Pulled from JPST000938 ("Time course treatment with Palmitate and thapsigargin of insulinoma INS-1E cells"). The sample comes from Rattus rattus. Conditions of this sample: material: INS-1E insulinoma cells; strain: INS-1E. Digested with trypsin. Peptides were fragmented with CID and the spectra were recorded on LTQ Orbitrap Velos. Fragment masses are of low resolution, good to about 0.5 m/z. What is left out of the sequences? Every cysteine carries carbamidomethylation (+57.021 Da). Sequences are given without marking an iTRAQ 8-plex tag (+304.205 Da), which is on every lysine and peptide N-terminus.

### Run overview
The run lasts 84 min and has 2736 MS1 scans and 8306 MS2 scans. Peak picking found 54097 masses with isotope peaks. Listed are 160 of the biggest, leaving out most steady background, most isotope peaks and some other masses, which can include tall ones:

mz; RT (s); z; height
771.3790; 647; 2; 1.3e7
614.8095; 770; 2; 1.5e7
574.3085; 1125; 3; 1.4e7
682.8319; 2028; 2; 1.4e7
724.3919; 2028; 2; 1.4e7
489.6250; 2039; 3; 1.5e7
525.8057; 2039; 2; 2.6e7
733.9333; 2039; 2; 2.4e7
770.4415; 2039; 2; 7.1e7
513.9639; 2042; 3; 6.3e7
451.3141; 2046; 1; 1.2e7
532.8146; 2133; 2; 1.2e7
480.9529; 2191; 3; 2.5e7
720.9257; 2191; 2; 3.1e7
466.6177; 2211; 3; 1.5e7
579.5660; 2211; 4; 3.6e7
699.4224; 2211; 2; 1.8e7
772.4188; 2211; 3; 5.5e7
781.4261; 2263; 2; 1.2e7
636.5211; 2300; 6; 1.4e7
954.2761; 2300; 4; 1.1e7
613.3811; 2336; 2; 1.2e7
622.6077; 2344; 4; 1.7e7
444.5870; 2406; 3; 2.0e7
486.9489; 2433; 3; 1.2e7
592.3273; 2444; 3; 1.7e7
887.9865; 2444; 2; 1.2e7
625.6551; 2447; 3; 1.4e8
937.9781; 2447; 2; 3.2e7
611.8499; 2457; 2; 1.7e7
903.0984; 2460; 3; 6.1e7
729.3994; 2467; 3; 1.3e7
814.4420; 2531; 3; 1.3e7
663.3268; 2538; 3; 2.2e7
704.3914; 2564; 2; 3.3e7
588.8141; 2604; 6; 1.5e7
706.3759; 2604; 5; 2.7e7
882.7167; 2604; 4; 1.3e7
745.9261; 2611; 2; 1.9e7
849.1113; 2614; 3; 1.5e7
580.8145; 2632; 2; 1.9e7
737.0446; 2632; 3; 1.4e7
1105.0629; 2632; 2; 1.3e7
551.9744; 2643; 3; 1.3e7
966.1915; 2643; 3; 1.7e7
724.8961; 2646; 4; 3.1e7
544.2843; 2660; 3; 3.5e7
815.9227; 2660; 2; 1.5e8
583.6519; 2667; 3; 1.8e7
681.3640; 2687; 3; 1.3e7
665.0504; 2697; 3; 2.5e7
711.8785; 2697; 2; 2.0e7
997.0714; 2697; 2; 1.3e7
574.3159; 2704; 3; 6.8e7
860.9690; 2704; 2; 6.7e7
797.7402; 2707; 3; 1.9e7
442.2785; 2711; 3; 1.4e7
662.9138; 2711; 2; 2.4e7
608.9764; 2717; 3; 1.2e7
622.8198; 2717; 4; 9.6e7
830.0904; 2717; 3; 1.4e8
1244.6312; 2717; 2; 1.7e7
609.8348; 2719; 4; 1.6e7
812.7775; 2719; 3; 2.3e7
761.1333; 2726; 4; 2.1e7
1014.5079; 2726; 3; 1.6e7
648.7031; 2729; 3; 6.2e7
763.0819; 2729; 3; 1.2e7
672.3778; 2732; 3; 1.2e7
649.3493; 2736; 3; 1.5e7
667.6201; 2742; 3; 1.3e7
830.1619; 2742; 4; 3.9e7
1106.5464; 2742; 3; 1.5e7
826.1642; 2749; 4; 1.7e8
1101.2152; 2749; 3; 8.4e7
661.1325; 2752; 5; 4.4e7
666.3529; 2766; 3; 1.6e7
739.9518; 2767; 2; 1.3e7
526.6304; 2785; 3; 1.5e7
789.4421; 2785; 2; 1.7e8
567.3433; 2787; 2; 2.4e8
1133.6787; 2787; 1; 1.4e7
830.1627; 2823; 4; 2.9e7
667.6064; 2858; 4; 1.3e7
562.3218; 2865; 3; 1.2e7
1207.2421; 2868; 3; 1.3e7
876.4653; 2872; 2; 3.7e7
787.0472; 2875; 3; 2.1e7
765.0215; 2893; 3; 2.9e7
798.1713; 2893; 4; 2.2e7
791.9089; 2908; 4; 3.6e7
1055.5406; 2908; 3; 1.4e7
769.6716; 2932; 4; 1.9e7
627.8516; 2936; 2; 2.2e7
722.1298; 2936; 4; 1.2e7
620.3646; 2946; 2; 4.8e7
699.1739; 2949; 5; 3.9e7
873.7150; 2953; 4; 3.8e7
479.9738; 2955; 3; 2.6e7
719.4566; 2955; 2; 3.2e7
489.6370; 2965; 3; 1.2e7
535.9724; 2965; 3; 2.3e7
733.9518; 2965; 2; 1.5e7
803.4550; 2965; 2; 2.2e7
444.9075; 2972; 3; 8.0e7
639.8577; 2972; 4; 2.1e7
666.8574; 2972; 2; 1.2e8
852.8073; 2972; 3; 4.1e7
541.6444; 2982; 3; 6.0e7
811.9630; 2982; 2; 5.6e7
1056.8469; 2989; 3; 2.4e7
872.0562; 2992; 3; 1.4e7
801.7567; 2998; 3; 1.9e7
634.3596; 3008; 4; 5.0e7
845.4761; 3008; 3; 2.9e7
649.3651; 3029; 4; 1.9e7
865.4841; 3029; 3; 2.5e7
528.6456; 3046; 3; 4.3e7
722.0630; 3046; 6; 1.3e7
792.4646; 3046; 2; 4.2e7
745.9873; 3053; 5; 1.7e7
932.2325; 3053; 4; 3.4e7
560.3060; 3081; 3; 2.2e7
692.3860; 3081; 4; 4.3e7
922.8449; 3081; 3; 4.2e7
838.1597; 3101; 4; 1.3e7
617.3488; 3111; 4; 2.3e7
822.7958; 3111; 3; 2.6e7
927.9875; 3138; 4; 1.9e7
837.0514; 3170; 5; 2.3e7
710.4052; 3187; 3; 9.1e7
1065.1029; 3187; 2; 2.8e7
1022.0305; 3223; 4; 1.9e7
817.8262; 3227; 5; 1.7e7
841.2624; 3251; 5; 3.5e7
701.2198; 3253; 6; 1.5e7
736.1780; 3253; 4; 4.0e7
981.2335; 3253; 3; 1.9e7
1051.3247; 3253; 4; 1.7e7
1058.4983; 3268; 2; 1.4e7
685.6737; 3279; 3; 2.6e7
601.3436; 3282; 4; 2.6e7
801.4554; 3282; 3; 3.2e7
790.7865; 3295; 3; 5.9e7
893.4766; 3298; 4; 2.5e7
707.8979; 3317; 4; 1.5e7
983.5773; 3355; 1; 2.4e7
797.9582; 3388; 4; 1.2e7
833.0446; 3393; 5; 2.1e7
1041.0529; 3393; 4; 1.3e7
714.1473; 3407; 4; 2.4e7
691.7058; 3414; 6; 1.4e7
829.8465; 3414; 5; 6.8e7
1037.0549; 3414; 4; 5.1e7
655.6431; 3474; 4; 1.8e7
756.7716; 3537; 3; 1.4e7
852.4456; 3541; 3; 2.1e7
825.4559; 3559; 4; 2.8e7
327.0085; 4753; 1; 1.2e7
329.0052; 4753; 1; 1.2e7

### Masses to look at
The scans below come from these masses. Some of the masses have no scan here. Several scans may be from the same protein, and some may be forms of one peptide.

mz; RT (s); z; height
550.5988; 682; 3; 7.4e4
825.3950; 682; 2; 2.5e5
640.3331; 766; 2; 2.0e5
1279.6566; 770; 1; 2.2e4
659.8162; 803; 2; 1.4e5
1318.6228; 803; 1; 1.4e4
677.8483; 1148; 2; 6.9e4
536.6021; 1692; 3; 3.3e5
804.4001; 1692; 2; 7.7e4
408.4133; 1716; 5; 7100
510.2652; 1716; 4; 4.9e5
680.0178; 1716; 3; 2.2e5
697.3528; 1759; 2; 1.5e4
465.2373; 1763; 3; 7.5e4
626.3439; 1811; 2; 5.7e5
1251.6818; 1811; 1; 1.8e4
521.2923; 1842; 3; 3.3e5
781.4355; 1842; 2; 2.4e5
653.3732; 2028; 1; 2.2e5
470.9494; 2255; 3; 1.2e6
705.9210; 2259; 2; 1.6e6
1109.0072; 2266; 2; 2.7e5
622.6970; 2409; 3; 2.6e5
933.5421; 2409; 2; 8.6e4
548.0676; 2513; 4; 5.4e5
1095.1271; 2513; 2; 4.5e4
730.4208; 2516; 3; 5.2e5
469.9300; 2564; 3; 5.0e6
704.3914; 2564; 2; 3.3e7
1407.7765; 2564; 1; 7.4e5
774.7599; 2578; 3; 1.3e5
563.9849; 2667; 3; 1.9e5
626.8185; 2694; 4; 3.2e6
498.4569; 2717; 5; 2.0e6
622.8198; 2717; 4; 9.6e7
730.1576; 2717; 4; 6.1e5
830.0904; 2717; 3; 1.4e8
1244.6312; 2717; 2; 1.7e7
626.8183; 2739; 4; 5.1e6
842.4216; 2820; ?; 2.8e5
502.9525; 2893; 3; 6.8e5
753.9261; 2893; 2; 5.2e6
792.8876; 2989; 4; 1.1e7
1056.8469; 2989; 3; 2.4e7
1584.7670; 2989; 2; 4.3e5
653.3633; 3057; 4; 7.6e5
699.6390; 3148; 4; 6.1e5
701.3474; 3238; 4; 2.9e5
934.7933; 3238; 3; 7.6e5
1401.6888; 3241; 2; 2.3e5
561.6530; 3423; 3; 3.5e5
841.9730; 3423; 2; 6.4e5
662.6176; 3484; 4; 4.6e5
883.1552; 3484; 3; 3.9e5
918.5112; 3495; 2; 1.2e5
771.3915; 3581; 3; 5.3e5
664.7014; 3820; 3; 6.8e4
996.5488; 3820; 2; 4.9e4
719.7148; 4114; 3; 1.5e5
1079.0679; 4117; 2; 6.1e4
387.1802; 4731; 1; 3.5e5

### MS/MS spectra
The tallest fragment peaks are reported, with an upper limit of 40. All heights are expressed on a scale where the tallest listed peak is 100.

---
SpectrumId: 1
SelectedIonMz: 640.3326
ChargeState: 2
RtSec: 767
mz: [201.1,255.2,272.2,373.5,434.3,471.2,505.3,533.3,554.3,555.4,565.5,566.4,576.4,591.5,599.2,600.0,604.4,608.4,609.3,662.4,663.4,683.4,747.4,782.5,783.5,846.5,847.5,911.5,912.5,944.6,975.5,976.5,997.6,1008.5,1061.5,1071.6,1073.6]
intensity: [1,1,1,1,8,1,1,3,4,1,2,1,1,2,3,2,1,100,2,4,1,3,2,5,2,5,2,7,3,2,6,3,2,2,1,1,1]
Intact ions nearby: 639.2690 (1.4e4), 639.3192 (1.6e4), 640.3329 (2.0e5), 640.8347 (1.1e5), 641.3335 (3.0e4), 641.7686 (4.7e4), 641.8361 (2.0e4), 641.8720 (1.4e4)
Annotation: 272.2: y2; 846.5: y7; 434.3: b1; 533.3: b2; 662.4: b3; 1008.5: b6; 663.4: b3+i; 847.5: y7+i
Sequences that fit:
* EVEM[Oxidation]QAPR, 0.90

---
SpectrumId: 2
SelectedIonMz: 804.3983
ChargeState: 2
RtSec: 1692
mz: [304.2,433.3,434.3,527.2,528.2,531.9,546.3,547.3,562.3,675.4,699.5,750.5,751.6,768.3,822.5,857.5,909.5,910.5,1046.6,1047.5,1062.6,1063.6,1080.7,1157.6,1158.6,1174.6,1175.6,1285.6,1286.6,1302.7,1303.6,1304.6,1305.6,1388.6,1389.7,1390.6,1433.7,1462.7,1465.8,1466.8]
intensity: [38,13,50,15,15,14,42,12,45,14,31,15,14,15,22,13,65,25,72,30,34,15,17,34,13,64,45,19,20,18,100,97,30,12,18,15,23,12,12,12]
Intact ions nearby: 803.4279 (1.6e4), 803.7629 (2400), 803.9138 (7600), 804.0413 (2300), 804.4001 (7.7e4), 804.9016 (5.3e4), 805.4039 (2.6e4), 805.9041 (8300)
Annotation: 304.2: y2; 433.3: y3; 546.3: y4; 675.4: y5; 822.5: y6; 909.5: y7; 1046.6: y8; 1174.6: y9; 434.3: b1; 562.3: b2; 699.5: b3; 1062.6: b6; 531.9: b6(2+); 1433.7: b9; 528.2: y4-18; 768.3: b4-18; 1157.6: b7-18; 1286.6: b8-18; 547.3: y4+i; 910.5: y7+i; 1047.5: y8+i; 1063.6: b6+i
Sequences that fit:
* EQHSFELEER, 0.99

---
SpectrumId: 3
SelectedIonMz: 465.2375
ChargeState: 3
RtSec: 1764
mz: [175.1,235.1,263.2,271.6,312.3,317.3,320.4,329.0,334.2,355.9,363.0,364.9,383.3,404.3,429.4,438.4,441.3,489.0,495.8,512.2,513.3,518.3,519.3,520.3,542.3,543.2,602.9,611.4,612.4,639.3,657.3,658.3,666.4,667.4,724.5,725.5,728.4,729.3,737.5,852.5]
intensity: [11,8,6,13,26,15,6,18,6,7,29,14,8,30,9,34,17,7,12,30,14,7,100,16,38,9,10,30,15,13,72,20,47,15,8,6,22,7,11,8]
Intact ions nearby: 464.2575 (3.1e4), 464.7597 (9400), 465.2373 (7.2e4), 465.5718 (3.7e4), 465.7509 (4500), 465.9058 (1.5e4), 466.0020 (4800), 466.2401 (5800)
Annotation: 175.1: y1; 312.3: y2; 441.3: y3; 542.3: y4; 271.6: y4(2+); 657.3: y5; 329.0: y5(2+); 728.4: y6; 364.9: y6(2+); 438.4: y7(2+); 495.8: y8(2+); 404.3: b1; 519.3: b2; 666.4: b3; 737.5: b4; 852.5: b5; 639.3: y5-18; 320.4: y5-18(2+); 355.9: y6-18(2+); 429.4: y7-18(2+); 520.3: b2+i; 543.2: y4+i; 658.3: y5+i; 667.4: b3+i; 729.3: y6+i
Sequences that fit:
* VDFADTEHR, 0.99

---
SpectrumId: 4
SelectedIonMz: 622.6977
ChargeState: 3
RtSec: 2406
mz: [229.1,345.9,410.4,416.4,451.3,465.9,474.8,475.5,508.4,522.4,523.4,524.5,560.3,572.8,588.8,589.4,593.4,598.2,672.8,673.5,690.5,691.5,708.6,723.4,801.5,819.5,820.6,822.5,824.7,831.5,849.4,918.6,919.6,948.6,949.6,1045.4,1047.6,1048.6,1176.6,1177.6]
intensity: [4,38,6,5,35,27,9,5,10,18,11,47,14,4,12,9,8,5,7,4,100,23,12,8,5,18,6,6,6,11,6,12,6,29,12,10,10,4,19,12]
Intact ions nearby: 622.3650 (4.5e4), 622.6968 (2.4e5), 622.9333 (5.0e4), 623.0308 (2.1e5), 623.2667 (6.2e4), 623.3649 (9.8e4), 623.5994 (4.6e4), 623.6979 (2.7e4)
Annotation: 451.3: y1; 522.4: y2; 593.4: y3; 690.5: y4; 345.9: y4(2+); 819.5: y5; 410.4: y5(2+); 918.6: y6; 560.3: b3; 849.4: b6; 948.6: b7; 474.8: b7(2+); 1047.6: b8; 524.5: b8(2+); 1176.6: b9; 588.8: b9(2+); 672.8: b11(2+); 708.6: b12(2+); 673.5: y4-17; 801.5: y5-18; 831.5: b6-18; 416.4: b6-18(2+); 465.9: b7-18(2+); 691.5: y4+i; 820.6: y5+i; 919.6: y6+i; 949.6: b7+i; 1048.6: b8+i; 1177.6: b9+i
Sequences that fit:
* AAISDSVVEPAAK, 0.99

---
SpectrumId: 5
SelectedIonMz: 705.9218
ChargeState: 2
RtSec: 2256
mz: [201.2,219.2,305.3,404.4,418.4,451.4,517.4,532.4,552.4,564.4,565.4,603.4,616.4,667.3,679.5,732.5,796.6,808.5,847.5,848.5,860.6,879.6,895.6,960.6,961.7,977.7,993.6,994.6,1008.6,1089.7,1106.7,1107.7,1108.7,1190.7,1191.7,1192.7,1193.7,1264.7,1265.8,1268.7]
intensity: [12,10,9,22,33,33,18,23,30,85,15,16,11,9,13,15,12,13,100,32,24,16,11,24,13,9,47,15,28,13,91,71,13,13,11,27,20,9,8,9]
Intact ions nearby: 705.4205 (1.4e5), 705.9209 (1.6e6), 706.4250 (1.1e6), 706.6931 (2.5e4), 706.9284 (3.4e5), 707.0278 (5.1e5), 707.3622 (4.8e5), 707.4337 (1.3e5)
Annotation: 451.4: y1; 564.4: y2; 679.5: y3; 808.5: y4; 879.6: y5; 993.6: y6; 418.4: b1; 532.4: b2; 603.4: b3; 732.5: b4; 847.5: b5; 960.6: b6; 565.4: y2+i; 848.5: b5+i; 961.7: b6+i; 994.6: y6+i
Sequences that fit:
* LNAEDIK, 0.99

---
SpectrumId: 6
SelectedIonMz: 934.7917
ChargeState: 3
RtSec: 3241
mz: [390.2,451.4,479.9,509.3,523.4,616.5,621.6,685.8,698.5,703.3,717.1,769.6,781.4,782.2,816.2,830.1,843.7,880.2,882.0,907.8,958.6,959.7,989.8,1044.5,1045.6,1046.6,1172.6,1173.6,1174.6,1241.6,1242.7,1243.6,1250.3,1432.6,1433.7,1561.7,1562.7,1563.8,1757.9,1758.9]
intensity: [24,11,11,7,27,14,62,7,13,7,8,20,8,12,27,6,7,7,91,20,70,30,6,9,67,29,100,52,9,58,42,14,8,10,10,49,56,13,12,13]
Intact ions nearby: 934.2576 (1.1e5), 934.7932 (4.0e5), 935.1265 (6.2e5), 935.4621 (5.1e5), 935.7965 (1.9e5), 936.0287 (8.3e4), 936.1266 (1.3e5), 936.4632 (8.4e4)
Annotation: 451.4: y1; 698.5: y3; 958.6: y5; 479.9: y5(2+); 1045.6: y6; 523.4: y6(2+); 1241.6: y8; 621.6: y8(2+); 685.8: y9(2+); 816.2: y11(2+); 880.2: y12(2+); 509.3: b2; 769.6: b4; 1172.6: b7; 1432.6: b9; 717.1: b9(2+); 1561.7: b10; 781.4: b10(2+); 830.1: b11(2+); 1757.9: b12; 1044.5: b6 or b15-18(2+); 959.7: y5+i; 1046.6: y6+i; 1173.6: b7+i; 1242.7: y8+i; 1433.7: b9+i; 1562.7: b10+i
Sequences that fit:
* GFFICDQPYEPVSPYSCK, 0.99

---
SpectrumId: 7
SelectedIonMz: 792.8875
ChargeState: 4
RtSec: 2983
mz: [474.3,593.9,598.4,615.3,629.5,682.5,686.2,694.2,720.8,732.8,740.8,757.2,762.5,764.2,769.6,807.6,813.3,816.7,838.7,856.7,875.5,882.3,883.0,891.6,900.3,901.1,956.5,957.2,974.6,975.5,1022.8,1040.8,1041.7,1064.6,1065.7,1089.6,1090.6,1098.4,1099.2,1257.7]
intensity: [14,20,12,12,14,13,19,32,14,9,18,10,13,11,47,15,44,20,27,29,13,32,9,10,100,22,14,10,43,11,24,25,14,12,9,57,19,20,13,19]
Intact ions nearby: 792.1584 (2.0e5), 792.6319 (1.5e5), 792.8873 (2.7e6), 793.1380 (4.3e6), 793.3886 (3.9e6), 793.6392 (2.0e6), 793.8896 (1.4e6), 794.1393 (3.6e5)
Annotation: 474.3: y4; 740.8: y13(2+); 769.6: y14(2+); 813.3: y15(2+); 856.7: y16(2+); 900.3: y17(2+); 1040.8: y20(2+); 694.2: y20(3+); 1098.4: y21(2+); 615.3: b2; 762.5: b3; 875.5: b4; 974.6: b5; 1089.6: b6; 1257.7: b8; 956.5: y18(2+) or b5-18; 975.5: b5+i; 1090.6: b6+i
Sequences that fit:
* YM[Oxidation]M[Oxidation]IVDPAISSSGPAGSYRPYDEGLR, 0.99

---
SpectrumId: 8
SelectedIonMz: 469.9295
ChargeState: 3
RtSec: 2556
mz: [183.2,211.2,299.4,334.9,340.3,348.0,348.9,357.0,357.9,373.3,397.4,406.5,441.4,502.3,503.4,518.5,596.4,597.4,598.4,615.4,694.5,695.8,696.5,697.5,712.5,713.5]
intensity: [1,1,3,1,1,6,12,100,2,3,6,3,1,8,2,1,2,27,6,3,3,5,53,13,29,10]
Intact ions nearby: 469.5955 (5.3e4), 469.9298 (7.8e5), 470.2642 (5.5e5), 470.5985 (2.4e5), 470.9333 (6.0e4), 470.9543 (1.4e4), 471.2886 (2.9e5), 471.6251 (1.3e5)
Annotation: 373.3: y3; 502.3: y4; 615.4: y5; 712.5: y6; 357.0: y6(2+); 406.5: y7(2+); 597.4: b2; 696.5: b3; 348.9: b3(2+); 694.5: y6-18; 348.0: y6-18(2+); 503.4: y4+i; 697.5: b3+i; 713.5: y6+i
Sequences that fit:
* YEVPLETPR, 0.99

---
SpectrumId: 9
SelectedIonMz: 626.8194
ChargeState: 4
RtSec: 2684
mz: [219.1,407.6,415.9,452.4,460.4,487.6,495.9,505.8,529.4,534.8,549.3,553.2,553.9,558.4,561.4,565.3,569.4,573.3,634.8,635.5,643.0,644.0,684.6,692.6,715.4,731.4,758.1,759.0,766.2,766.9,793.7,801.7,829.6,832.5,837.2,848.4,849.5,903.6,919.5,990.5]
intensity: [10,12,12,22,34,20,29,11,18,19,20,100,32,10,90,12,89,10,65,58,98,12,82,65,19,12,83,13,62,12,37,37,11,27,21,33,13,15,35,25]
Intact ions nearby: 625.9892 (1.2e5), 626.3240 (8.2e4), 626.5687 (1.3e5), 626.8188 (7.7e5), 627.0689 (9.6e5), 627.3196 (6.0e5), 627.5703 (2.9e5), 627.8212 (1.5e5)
Annotation: none made
Sequences that fit: no peptide assigned

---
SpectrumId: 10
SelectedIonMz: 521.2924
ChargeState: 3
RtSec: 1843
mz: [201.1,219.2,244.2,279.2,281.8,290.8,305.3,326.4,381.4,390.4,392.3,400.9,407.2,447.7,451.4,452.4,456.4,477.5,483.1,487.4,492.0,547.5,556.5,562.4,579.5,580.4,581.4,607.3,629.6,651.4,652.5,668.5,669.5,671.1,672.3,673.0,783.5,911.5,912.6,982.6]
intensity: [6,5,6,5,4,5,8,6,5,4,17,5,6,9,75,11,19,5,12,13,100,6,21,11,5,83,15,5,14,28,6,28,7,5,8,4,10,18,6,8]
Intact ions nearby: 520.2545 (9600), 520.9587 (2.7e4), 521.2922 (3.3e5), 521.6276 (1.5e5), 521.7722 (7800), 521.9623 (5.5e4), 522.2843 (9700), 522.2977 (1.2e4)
Annotation: 451.4: y1; 580.4: y2; 290.8: y2(2+); 651.4: y3; 326.4: y3(2+); 390.4: y4(2+); 392.3: b1; 668.5: b3; 783.5: b4; 911.5: b5; 456.4: b5(2+); 982.6: b6; 492.0: b6(2+); 556.5: b7(2+); 562.4: y2-18; 381.4: y4-18(2+); 487.4: b2-18; 483.1: b6-18(2+); 547.5: b7-18(2+); 477.5: a2; 452.4: y1+i; 581.4: y2+i; 652.5: y3+i; 669.5: b3+i; 912.6: b5+i
Sequences that fit:
* SLYDQAEK, 0.99

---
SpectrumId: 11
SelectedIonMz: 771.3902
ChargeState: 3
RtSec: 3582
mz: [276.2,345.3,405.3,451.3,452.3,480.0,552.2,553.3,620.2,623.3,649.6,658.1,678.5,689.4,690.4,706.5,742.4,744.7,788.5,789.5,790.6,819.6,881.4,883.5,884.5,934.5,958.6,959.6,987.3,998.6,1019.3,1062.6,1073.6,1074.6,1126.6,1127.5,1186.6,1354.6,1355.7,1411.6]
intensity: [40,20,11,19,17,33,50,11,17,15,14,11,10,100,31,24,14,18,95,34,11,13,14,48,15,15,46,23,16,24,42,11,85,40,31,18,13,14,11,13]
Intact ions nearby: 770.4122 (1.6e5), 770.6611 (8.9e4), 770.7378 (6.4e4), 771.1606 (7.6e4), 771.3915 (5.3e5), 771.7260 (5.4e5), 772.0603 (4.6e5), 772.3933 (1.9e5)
Annotation: 276.2: y2; 405.3: y3; 552.2: y4; 689.4: y5; 345.3: y5(2+); 788.5: y6; 451.3: y7(2+); 958.6: y8; 480.0: y8(2+); 1073.6: y9; 1186.6: y10; 658.1: y11(2+); 623.3: b3; 883.5: b5; 998.6: b6; 1126.6: b7; 620.2: b8(2+); 1354.6: b9; 1411.6: b10; 881.4: b13(2+); 1019.3: b15(2+); 742.4: a4; 706.5: b10(2+) or y12-18(2+); 553.3: y4+i; 690.4: y5+i; 789.5: y6+i; 959.6: y8+i; 1074.6: y9+i; 1127.5: b7+i; 1355.7: b9+i
Sequences that fit:
* M[Oxidation]NGFIDQIDGIVHFETR, 0.99

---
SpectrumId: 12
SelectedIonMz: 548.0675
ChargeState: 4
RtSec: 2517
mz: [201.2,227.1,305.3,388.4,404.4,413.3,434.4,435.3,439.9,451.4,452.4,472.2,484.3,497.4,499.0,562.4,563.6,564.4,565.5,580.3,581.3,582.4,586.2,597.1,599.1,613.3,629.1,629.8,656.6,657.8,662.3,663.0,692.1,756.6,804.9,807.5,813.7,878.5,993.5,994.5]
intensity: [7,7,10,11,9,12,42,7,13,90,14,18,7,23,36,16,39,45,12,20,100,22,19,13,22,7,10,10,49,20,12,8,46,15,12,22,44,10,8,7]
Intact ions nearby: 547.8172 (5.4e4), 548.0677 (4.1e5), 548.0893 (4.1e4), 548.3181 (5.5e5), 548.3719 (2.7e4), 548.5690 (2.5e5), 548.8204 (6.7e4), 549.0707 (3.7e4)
Annotation: 451.4: y1; 564.4: y2; 563.6: y4(2+); 599.1: y5(2+); 656.6: y6(2+); 692.1: y7(2+); 756.6: y8(2+); 586.2: y10(3+); 434.4: b1; 581.3: b2; 807.5: b4; 404.4: b4(2+); 439.9: b5(2+); 993.5: b6; 497.4: b6(2+); 813.7: b9(2+); 499.0: y3(2+) or y8-18(3+); 878.5: b5 or y10(2+); 435.3: b1+i; 452.4: y1+i; 565.5: y2+i; 582.4: b2+i
Sequences that fit:
* EFPEADAEKLK, 0.99

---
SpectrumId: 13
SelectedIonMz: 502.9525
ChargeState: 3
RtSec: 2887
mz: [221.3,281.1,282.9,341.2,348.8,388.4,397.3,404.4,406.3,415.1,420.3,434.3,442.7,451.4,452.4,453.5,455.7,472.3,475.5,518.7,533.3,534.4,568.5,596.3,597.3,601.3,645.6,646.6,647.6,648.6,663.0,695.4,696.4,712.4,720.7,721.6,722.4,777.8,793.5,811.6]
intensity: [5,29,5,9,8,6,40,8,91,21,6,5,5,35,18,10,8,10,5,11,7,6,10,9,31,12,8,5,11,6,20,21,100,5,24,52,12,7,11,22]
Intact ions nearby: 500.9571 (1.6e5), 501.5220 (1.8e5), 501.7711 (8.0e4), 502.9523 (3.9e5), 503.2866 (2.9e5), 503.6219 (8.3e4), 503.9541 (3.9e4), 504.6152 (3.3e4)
Compared with scan 8, this peptide measures about 99.07 Da heavier. Shared peaks include scan 8's b2 and b3. Moved by the same mass, divided by the ion's charge: scan 8's y3 to 472.3 (y4 here), y4 to 601.3 (y5 here), y6 to 811.6 (y7 here), y6(2+) to 406.3 (y7(2+) here), y7(2+) to 455.7 (y8(2+) here).
Annotation: 472.3: y4; 601.3: y5; 811.6: y7; 406.3: y7(2+); 455.7: y8(2+); 597.3: b2; 696.4: b3; 793.5: b4; 518.7: b6(2+); 695.4: b9(2+); 397.3: b4(2+) or y7-18(2+)
Sequences that fit:
* YEVPLETPRV, 0.99

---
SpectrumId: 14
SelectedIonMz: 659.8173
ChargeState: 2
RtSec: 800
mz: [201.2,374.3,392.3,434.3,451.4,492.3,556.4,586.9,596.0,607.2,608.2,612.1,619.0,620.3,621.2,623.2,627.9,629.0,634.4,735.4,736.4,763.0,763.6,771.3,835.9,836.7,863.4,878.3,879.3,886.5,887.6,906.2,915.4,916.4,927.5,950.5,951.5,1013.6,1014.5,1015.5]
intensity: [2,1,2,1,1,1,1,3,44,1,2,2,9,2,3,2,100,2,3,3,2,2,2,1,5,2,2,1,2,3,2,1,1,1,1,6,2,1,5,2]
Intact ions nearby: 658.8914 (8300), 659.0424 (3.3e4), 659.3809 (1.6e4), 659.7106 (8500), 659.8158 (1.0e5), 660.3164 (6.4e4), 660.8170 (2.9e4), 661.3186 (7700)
Annotation: 634.4: b3; 763.6: b4; 735.4: a4
Sequences that fit:
* SLEEM[Oxidation]SM[Oxidation]R, 0.90

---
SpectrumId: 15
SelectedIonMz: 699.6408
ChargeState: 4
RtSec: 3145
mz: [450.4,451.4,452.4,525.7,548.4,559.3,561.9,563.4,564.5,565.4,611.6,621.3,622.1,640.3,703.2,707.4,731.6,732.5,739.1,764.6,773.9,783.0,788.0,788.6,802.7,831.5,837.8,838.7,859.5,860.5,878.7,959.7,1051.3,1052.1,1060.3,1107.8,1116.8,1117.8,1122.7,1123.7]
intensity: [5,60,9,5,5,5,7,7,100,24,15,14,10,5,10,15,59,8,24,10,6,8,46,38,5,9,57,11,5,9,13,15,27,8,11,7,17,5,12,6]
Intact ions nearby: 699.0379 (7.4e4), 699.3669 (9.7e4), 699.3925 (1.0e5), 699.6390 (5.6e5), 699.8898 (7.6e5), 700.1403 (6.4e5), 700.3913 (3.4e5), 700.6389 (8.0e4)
Annotation: 451.4: y1; 564.5: y2; 764.6: y4; 878.7: y5; 1122.7: y7; 561.9: y7(2+); 611.6: y8(2+); 548.4: b3; 450.4: b6(2+); 621.3: b10(2+); 703.2: b11(2+); 731.6: b12(2+); 788.0: b13(2+); 837.8: b14(2+); 959.7: b16(2+); 1060.3: b18(2+); 1116.8: b19(2+); 1051.3: b18-18(2+); 1107.8: b19-18(2+); 452.4: y1+i; 565.4: y2+i; 1123.7: y7+i
Sequences that fit:
* VGSHITGGDIYGIVN[Deamidated]ENSLIK, 0.90

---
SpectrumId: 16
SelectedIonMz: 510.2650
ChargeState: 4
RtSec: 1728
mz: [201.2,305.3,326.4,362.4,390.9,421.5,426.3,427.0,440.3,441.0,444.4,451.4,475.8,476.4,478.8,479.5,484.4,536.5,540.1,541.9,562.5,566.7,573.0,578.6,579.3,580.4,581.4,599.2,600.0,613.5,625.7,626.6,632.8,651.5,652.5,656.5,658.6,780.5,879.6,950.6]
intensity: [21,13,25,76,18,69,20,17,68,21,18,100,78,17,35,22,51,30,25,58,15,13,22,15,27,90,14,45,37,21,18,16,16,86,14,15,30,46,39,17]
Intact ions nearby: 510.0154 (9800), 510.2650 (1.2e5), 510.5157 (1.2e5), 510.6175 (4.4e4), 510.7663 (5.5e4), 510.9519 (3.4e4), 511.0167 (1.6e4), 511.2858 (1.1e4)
Annotation: 421.5: y4(2+); 478.8: y5(2+); 536.5: y6(2+); 658.6: y8(2+); 362.4: b3(2+); 427.0: b4(2+); 484.4: b5(2+); 541.9: b6(2+); 599.2: b7(2+); 573.0: b9(3+); 580.4: a2
Sequences that fit:
* RFDEDDDKSFR, 0.99

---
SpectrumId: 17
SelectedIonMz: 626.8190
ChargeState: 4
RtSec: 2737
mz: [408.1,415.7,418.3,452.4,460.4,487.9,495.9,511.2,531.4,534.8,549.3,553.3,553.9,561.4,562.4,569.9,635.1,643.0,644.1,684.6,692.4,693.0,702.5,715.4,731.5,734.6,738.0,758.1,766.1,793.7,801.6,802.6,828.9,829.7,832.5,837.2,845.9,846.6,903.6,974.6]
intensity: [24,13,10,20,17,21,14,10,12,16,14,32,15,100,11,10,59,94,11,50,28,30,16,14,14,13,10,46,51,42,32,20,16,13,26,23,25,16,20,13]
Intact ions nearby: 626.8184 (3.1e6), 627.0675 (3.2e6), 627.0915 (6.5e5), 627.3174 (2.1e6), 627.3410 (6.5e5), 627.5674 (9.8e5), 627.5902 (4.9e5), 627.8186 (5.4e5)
Annotation: 643.0: y8(2+); 766.1: y10(2+); 511.2: y10(3+); 801.6: y11(2+); 534.8: y11(3+); 837.2: y12(2+); 549.3: b2; 832.5: b5; 903.6: b6; 974.6: b7; 561.4: b8(2+); 715.4: b4-18; 692.4: y9(2+) or b10(2+)
Sequences that fit:
* DEPSVAAM[Oxidation]VYP[Oxidation]FTGDHK, 0.20
* DEPSVAAM[Oxidation]VYPFTGDH[Oxidation]K, 0.15

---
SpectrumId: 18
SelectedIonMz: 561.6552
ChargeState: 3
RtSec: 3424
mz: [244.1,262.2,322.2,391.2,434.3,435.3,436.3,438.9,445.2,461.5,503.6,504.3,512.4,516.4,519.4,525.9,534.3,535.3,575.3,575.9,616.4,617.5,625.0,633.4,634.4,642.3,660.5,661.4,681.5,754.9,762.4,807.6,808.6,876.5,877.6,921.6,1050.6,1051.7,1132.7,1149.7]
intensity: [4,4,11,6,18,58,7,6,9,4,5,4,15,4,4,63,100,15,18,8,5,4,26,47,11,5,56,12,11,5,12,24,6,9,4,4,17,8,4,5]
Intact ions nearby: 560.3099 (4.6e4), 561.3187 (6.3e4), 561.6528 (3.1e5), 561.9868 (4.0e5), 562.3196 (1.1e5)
Annotation: 322.2: y2; 435.3: y3; 534.3: y4; 633.4: y5; 762.4: y6; 876.5: y7; 438.9: y7(2+); 512.4: y8(2+); 434.3: b1; 660.5: b3; 807.6: b4; 921.6: b5; 461.5: b5(2+); 1050.6: b6; 525.9: b6(2+); 1149.7: b7; 575.3: b7(2+); 625.0: b8(2+); 681.5: b9(2+); 516.4: y4-18; 1132.7: b7-17; 519.4: a2; 436.3: y3+i; 535.3: y4+i; 634.4: y5+i; 661.4: b3+i; 808.6: b4+i; 877.6: y7+i; 1051.7: b6+i
Sequences that fit:
* ELLFNEVVIM[Oxidation]R, 0.90

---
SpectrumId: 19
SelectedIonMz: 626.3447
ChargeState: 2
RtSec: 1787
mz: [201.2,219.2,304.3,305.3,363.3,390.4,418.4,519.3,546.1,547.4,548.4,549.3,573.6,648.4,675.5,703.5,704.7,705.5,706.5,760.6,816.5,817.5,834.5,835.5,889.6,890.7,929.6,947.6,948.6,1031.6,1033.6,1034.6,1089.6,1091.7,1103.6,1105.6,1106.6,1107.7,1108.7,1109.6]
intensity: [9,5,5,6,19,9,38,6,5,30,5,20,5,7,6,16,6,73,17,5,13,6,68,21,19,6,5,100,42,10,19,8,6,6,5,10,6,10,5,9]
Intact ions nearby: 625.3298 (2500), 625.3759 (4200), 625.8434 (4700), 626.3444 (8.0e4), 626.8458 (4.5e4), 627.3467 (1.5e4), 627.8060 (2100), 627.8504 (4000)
Annotation: 363.3: y3; 549.3: y5; 648.4: y6; 705.5: y7; 834.5: y8; 418.4: b1; 547.4: b2; 703.5: b4; 760.6: b5; 889.6: b6; 816.5: y8-18; 390.4: a1; 519.3: a2; 675.5: a4; 548.4: b2+i; 704.7: b4+i; 706.5: y7+i; 835.5: y8+i; 890.7: b6+i
Sequences that fit:
* LEGVGESTR, 0.99

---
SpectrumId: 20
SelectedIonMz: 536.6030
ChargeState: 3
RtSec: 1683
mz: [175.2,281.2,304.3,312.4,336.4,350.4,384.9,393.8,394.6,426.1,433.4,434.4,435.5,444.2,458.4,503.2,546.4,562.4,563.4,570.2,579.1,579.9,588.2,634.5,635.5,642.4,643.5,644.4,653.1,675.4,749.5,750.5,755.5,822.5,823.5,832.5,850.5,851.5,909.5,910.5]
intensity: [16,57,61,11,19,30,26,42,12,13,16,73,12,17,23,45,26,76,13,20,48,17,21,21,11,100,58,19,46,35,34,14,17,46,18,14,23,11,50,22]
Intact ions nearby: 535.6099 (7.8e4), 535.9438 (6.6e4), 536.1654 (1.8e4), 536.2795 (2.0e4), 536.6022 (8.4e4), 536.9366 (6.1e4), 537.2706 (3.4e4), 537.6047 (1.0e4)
Same neutral mass as scan 2, at another charge and at about the same time. Recurring here: that scan's b1, b2, y2, y3, y4, y5, y6 and y7.
Annotation: 175.2: y1; 304.3: y2; 433.4: y3; 546.4: y4; 675.4: y5; 822.5: y6; 909.5: y7; 434.4: b1; 562.4: b2; 350.4: b3(2+); 393.8: b4(2+); 653.1: b8(2+); 458.4: b5-18(2+); 588.2: y9(2+) or b7(2+); 435.5: b1+i; 563.4: b2+i; 823.5: y6+i; 910.5: y7+i
Sequences that fit:
* EQHSFELEER, 0.99

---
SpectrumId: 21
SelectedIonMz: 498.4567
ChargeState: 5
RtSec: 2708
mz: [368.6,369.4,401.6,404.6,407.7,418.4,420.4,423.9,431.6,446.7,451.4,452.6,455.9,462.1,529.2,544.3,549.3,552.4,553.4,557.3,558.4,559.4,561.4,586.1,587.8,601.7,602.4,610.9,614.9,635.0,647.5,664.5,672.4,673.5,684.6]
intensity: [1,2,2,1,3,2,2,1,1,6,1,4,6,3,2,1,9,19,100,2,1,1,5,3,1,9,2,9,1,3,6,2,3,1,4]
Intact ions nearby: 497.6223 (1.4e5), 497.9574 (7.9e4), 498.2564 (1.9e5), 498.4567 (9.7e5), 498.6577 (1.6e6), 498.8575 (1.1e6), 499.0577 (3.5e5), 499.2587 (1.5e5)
Annotation: 635.0: y8(2+); 420.4: b1; 549.3: b2; 561.4: b8(2+); 610.9: b9(2+); 552.4: b8-18(2+); 601.7: b9-18(2+); 553.4: y7(2+) or y12(3+)
Sequences that fit:
* DEPSVAAM[Oxidation]VYPFTGDHK, 0.99

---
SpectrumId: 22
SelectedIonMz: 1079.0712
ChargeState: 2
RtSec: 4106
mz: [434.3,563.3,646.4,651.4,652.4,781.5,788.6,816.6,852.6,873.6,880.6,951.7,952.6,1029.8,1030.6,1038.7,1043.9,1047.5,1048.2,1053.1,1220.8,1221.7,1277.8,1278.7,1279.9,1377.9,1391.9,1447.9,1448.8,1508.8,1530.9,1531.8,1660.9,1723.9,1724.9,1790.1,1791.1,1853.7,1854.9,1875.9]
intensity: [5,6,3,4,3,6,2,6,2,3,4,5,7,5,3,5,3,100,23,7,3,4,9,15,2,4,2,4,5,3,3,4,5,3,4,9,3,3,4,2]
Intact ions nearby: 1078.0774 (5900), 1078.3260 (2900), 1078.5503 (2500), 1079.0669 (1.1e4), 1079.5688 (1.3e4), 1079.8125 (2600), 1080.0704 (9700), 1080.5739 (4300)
Annotation: 781.5: y5; 951.7: y7; 1220.8: y10; 1277.8: y11; 1447.9: y13; 1723.9: y15; 434.3: b1; 563.3: b2; 880.6: b5; 651.4: y4-17; 1047.5: y8-17; 852.6: a5; 1724.9: y15+i
Sequences that fit:
* EEM[Oxidation]GIGGVLGLLW[Dioxidation]FQR, 0.85

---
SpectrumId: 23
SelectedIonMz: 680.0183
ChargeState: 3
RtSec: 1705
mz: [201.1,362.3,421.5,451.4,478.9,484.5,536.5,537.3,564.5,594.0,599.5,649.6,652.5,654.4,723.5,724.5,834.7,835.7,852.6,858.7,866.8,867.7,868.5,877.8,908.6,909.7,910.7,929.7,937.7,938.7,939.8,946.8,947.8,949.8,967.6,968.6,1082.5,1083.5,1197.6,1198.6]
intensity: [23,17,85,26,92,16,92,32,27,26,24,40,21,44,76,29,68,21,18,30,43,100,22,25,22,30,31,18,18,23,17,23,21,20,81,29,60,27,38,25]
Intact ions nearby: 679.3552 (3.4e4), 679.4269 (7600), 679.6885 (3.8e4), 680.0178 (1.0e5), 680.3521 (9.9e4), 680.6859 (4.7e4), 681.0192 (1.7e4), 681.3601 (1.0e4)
The same neutral mass as scan 16, at another charge and at about the same time. Recurring here: scan 16's b3(2+), b5(2+), b7(2+), y4(2+), y5(2+) and y6(2+).
Annotation: 421.5: y4(2+); 478.9: y5(2+); 536.5: y6(2+); 594.0: y7(2+); 723.5: b3; 362.3: b3(2+); 852.6: b4; 967.6: b5; 484.5: b5(2+); 1082.5: b6; 1197.6: b7; 599.5: b7(2+); 858.7: b9(2+); 724.5: b3+i; 968.6: b5+i; 1083.5: b6+i; 1198.6: b7+i
Sequences that fit:
* RFDEDDDKSFR, 0.98

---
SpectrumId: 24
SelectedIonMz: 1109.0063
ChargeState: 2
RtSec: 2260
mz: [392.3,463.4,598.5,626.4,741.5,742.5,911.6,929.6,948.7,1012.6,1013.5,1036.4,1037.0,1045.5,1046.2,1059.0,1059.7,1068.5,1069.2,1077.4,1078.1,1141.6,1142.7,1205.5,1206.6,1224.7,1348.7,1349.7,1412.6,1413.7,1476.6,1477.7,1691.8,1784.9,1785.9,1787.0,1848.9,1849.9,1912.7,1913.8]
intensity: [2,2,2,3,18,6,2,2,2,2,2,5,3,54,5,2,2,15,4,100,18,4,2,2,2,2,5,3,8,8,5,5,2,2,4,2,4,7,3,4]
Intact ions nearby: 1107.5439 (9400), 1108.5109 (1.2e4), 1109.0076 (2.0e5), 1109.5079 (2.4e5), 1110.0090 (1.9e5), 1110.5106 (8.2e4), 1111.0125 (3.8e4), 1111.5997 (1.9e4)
Annotation: 1012.6: y8; 1141.6: y9; 1476.6: y12; 392.3: b1; 463.4: b2; 626.4: b3; 741.5: b4; 929.6: b6; 1205.5: b8; 1784.9: b13-17; 1912.7: b14-17; 598.5: a3; 742.5: b4+i; 1142.7: y9+i; 1206.6: b8+i; 1477.7: y12+i; 1913.8: b14-17+i
Sequences that fit:
* SAYDSTM[Oxidation]ETM[Oxidation]NYAQIR, 0.90

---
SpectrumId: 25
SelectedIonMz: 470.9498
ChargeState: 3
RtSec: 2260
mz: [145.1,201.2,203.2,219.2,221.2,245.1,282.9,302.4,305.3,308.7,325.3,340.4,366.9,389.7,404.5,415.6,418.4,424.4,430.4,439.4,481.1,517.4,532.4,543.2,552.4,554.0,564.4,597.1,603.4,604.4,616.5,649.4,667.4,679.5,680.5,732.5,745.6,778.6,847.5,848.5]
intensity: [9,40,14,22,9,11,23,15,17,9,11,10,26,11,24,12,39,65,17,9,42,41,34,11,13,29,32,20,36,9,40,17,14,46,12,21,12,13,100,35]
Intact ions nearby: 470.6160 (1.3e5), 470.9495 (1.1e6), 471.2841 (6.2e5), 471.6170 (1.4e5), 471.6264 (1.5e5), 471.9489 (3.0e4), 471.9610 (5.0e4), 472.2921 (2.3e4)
Same neutral mass as scan 5, at another charge and at about the same time. The peaks in common include scan 5's b1, b2, b3, b4, b5, y2 and y3.
Annotation: 564.4: y2; 282.9: y2(2+); 679.5: y3; 340.4: y3(2+); 418.4: b1; 532.4: b2; 603.4: b3; 302.4: b3(2+); 732.5: b4; 366.9: b4(2+); 847.5: b5; 424.4: b5(2+); 481.1: b6(2+); 604.4: b3+i; 680.5: y3+i; 848.5: b5+i
Sequences that fit:
* LNAEDIK, 0.98

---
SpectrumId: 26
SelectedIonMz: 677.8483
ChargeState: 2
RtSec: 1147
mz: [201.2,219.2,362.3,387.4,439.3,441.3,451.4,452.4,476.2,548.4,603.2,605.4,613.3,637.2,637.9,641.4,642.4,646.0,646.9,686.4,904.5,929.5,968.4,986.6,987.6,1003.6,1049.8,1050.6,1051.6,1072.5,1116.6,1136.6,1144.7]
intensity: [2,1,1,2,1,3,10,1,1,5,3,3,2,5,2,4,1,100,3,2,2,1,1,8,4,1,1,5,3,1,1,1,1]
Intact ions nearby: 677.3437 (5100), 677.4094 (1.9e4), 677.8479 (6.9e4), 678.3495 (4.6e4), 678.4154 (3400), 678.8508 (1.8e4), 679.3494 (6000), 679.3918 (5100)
Annotation: 603.2: y5; 605.4: b3; 1050.6: b7-17; 1051.6: b7-17+i
Sequences that fit:
* GNEM[Oxidation]SEVLR, 0.90

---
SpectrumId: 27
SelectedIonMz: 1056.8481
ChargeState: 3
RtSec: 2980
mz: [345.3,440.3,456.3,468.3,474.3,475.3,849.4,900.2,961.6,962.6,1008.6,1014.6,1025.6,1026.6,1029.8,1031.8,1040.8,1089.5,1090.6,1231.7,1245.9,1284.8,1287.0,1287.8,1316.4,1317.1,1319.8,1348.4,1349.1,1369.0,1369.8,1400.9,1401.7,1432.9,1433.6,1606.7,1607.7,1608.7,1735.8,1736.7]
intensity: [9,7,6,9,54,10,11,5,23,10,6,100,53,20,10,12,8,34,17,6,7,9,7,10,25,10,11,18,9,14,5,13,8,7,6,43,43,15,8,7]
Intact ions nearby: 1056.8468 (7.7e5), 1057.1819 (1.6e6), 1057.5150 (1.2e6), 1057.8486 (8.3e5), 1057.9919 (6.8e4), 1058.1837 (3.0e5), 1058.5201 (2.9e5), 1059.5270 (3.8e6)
The same neutral mass as scan 7, at another charge and at about the same time. Recurring here: scan 7's b6, y4, y17(2+) and y20(2+).
Annotation: 345.3: y3; 474.3: y4; 849.4: y7; 900.2: y17(2+); 1040.8: y20(2+); 468.3: b1; 1089.5: b6; 1348.4: b22(2+); 456.3: y4-18; 1031.8: y20-18(2+); 440.3: a1; 475.3: y4+i; 1090.6: b6+i
Sequences that fit:
* YM[Oxidation]M[Oxidation]IVDPAISSSGPAGSYRPYDEGLR, 0.60

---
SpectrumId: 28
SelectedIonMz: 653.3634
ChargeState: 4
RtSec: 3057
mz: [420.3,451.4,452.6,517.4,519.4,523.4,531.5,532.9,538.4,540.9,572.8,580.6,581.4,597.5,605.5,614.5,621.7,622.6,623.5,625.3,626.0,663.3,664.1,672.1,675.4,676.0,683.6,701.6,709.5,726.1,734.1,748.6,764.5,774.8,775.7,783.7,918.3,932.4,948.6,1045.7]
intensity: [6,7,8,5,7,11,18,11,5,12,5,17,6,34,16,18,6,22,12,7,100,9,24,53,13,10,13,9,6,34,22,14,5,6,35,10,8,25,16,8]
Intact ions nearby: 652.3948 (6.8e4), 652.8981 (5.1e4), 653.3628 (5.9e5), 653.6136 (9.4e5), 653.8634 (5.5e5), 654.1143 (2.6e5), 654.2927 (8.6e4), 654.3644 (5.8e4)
Annotation: none made
Sequences that fit: not identified

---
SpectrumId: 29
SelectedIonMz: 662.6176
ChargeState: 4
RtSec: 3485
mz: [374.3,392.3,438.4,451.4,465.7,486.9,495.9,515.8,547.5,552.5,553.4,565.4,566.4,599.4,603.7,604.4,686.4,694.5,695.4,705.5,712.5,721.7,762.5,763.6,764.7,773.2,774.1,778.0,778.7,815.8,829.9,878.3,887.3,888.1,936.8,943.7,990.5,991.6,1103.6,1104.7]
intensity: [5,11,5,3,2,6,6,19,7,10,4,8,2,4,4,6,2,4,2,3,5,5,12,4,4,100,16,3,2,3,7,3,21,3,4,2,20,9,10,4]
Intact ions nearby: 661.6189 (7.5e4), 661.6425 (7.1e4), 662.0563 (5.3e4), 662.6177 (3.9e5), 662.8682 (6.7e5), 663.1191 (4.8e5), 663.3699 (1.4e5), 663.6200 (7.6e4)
Annotation: 451.4: y1; 565.4: y2; 694.5: y3; 773.2: y10(2+); 515.8: y10(3+); 887.3: y12(2+); 943.7: y13(2+); 392.3: b1; 604.4: b3; 705.5: b4; 762.5: b5; 990.5: b7; 1103.6: b8; 552.5: b8(2+); 778.0: b12(2+); 712.5: b11-18(2+); 566.4: y2+i; 695.4: y3+i; 763.6: b5+i; 991.6: b7+i; 1104.7: b8+i
Sequences that fit:
* SPDTGLDLPQLLYHVENK, 0.99

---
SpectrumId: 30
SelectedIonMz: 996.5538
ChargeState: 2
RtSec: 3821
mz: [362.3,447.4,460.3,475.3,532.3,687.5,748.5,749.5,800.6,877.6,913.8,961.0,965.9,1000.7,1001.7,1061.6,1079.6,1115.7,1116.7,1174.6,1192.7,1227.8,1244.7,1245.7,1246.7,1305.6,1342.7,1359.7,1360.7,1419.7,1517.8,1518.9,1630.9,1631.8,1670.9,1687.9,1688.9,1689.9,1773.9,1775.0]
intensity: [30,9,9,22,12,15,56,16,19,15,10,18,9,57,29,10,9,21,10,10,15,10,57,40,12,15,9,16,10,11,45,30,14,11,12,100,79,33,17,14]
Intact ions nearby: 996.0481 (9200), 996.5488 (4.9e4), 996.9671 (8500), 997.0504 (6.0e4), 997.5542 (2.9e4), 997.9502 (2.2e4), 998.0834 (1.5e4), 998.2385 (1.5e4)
Annotation: 460.3: y4; 687.5: y6; 800.6: y7; 913.8: y8; 1000.7: y9; 1115.7: y10; 1244.7: y11; 1359.7: y12; 1517.8: y14; 1630.9: y15; 362.3: b1; 475.3: b2; 532.3: b3; 748.5: b5; 877.6: b6; 1079.6: b8; 1192.7: b9; 1305.6: b10; 1419.7: b11; 1227.8: y11-17; 1342.7: y12-17; 1061.6: b8-18; 1174.6: b9-18; 447.4: a2; 749.5: b5+i; 1001.7: y9+i; 1116.7: y10+i; 1245.7: y11+i; 1360.7: y12+i; 1518.9: y14+i; 1631.8: y15+i
Sequences that fit:
* GLGTDEDSILNLLTAR, 0.90

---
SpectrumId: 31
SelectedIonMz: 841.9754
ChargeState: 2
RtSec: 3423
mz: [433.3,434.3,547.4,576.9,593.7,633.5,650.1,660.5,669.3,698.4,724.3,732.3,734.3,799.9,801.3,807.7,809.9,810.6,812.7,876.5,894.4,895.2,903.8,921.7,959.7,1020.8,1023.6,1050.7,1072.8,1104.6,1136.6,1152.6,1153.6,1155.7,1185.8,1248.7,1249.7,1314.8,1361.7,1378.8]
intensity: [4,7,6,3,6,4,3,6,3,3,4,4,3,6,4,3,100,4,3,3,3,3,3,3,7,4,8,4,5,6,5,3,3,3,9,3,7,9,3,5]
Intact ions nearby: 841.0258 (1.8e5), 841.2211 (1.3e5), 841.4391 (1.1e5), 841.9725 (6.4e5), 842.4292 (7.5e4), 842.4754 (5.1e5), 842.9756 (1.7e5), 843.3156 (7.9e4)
The same neutral mass as scan 18, in a different charge state and at about the same time. Recurring here: that scan's b1, b3, b5, b6, y5 and y7.
Annotation: 633.5: y5; 876.5: y7; 1023.6: y8; 1136.6: y9; 1249.7: y10; 434.3: b1; 547.4: b2; 660.5: b3; 921.7: b5; 1050.7: b6; 1248.7: b8
Sequences that fit:
* ELLFNEVVIM[Oxidation]R, 0.99

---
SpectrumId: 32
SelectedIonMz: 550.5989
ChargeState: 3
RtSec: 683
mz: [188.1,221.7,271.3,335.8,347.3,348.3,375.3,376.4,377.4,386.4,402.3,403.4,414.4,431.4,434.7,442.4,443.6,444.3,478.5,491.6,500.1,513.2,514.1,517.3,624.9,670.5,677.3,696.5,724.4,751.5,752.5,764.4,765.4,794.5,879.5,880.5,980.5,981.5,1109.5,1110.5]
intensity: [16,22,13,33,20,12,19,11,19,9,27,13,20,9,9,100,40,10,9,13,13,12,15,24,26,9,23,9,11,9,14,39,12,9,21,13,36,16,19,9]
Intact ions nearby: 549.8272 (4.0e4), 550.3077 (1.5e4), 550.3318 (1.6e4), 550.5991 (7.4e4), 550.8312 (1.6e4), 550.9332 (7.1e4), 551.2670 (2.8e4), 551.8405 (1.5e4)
Annotation: 402.3: y3; 517.3: y4; 677.3: y5; 764.4: y6; 879.5: y7; 980.5: y8; 1109.5: y9; 442.4: b1; 221.7: b1(2+); 271.3: b2(2+); 670.5: b3; 335.8: b3(2+); 386.4: b4(2+); 443.6: b5(2+); 624.9: b8(2+); 431.4: y7-18(2+); 478.5: b6-18(2+); 414.4: a1; 765.4: y6+i; 880.5: y7+i; 981.5: y8+i; 1110.5: y9+i
Sequences that fit:
* HVETN[Deamidated]SCDVQR, 0.99

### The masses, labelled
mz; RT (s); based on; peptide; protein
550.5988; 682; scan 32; HVETN[Deamidated]SCDVQR; Vil1
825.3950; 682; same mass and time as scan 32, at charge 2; HVETN[Deamidated]SCDVQR; Vil1
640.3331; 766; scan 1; EVEM[Oxidation]QAPR; Hspbap1
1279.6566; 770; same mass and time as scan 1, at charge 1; EVEM[Oxidation]QAPR; Hspbap1
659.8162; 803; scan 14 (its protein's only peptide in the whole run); SLEEM[Oxidation]SM[Oxidation]R; Myo18a (rests on one peptide)
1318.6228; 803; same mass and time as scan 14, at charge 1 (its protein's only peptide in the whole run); SLEEM[Oxidation]SM[Oxidation]R; Myo18a (rests on one peptide)
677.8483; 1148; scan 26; GNEM[Oxidation]SEVLR; Atp6v1a
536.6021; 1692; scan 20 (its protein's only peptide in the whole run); EQHSFELEER; Atl3 (rests on one peptide)
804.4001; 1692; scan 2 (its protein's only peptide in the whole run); EQHSFELEER; Atl3 (rests on one peptide)
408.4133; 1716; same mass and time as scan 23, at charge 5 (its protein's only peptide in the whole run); RFDEDDDKSFR; Ppfia1 (rests on one peptide)
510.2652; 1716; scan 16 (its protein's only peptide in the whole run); RFDEDDDKSFR; Ppfia1 (rests on one peptide)
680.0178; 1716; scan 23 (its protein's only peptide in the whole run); RFDEDDDKSFR; Ppfia1 (rests on one peptide)
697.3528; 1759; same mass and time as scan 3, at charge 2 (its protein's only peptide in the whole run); VDFADTEHR; Rbm15 (rests on one peptide)
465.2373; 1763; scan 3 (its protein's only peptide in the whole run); VDFADTEHR; Rbm15 (rests on one peptide)
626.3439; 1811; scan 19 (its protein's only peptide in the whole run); LEGVGESTR; Fdxr (rests on one peptide)
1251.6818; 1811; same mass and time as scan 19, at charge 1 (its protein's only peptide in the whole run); LEGVGESTR; Fdxr (rests on one peptide)
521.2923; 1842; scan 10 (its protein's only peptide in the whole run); SLYDQAEK; Psmd3 (rests on one peptide)
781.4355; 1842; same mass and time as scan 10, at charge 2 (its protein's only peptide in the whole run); SLYDQAEK; Psmd3 (rests on one peptide)
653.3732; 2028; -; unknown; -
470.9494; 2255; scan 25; LNAEDIK; Acly
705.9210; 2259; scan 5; LNAEDIK; Acly
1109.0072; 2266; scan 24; SAYDSTM[Oxidation]ETM[Oxidation]NYAQIR; Acly
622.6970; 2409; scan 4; AAISDSVVEPAAK; Vil1
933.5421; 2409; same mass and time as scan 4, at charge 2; AAISDSVVEPAAK; Vil1
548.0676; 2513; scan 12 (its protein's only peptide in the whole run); EFPEADAEKLK; Kmt2d (rests on one peptide)
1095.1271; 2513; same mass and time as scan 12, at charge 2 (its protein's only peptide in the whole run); EFPEADAEKLK; Kmt2d (rests on one peptide)
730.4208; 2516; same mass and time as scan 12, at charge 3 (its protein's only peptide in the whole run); EFPEADAEKLK; Kmt2d (rests on one peptide)
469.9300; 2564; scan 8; YEVPLETPR; Gaa
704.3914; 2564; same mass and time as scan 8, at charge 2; YEVPLETPR; Gaa
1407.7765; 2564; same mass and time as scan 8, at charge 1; YEVPLETPR; Gaa
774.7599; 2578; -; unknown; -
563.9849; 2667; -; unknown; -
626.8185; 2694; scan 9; unknown; -
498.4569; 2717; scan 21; DEPSVAAM[Oxidation]VYPFTGDHK; Acly
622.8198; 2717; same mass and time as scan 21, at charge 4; DEPSVAAM[Oxidation]VYPFTGDHK; Acly
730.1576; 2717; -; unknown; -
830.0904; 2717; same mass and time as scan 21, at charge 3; DEPSVAAM[Oxidation]VYPFTGDHK; Acly
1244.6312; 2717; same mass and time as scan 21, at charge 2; DEPSVAAM[Oxidation]VYPFTGDHK; Acly
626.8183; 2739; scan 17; DEPSVAAM[Oxidation]VYP[Oxidation]FTGDHK (only a guess); Acly, if the peptide is right
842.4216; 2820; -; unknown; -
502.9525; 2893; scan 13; YEVPLETPRV; Gaa
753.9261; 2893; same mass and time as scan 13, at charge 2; YEVPLETPRV; Gaa
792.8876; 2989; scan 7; YM[Oxidation]M[Oxidation]IVDPAISSSGPAGSYRPYDEGLR; Gaa
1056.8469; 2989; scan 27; YM[Oxidation]M[Oxidation]IVDPAISSSGPAGSYRPYDEGLR (uncertain); Gaa, if the peptide is right
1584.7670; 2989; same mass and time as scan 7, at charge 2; YM[Oxidation]M[Oxidation]IVDPAISSSGPAGSYRPYDEGLR; Gaa
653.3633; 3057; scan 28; unknown; -
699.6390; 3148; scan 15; VGSHITGGDIYGIVN[Deamidated]ENSLIK; Atp6v1a
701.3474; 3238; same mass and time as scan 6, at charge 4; GFFICDQPYEPVSPYSCK; Eprs1
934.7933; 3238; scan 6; GFFICDQPYEPVSPYSCK; Eprs1
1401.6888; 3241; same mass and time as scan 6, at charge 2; GFFICDQPYEPVSPYSCK; Eprs1
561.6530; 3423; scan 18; ELLFNEVVIM[Oxidation]R; Pak4
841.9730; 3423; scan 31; ELLFNEVVIM[Oxidation]R; Pak4
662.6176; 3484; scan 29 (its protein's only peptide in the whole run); SPDTGLDLPQLLYHVENK; Inpp1 (rests on one peptide)
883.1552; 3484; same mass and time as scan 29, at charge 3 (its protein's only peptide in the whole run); SPDTGLDLPQLLYHVENK; Inpp1 (rests on one peptide)
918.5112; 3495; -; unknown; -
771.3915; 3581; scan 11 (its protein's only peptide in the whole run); M[Oxidation]NGFIDQIDGIVHFETR; Cops4 (rests on one peptide)
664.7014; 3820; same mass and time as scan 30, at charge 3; GLGTDEDSILNLLTAR; Anxa5
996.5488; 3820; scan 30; GLGTDEDSILNLLTAR; Anxa5
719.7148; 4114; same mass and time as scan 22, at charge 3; EEM[Oxidation]GIGGVLGLLW[Dioxidation]FQR; Acly
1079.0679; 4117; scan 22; EEM[Oxidation]GIGGVLGLLW[Dioxidation]FQR; Acly
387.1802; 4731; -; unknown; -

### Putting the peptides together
- Scans 4 and 32: 2 peptides of Villin-1 (Vil1, A6JVU7, Rattus norvegicus). These scans cover residues 128-138 and 238-250 of its 827 residues.
- Scans 5, 21, 22, 24 and 25: 4 peptides of ATP-citrate synthase (Acly, P16638, Rattus norvegicus). These scans cover residues 160-166, 521-537, 576-591 and 864-879 of its 1100 residues. Scan 17 may belong here too.
- Scans 7, 8 and 13: 3 peptides of Lysosomal alpha-glucosidase (Gaa, Q6P7A9, Rattus norvegicus). These scans cover residues 191-200 and 438-463 of its 953 residues. Scan 27 may belong here too.
- Scans 15 and 26: 2 peptides of V-type proton ATPase catalytic subunit A (Atp6v1a, A0A1W2Q641, Rattus norvegicus). These scans cover residues 189-209 and 327-335 of its 663 residues.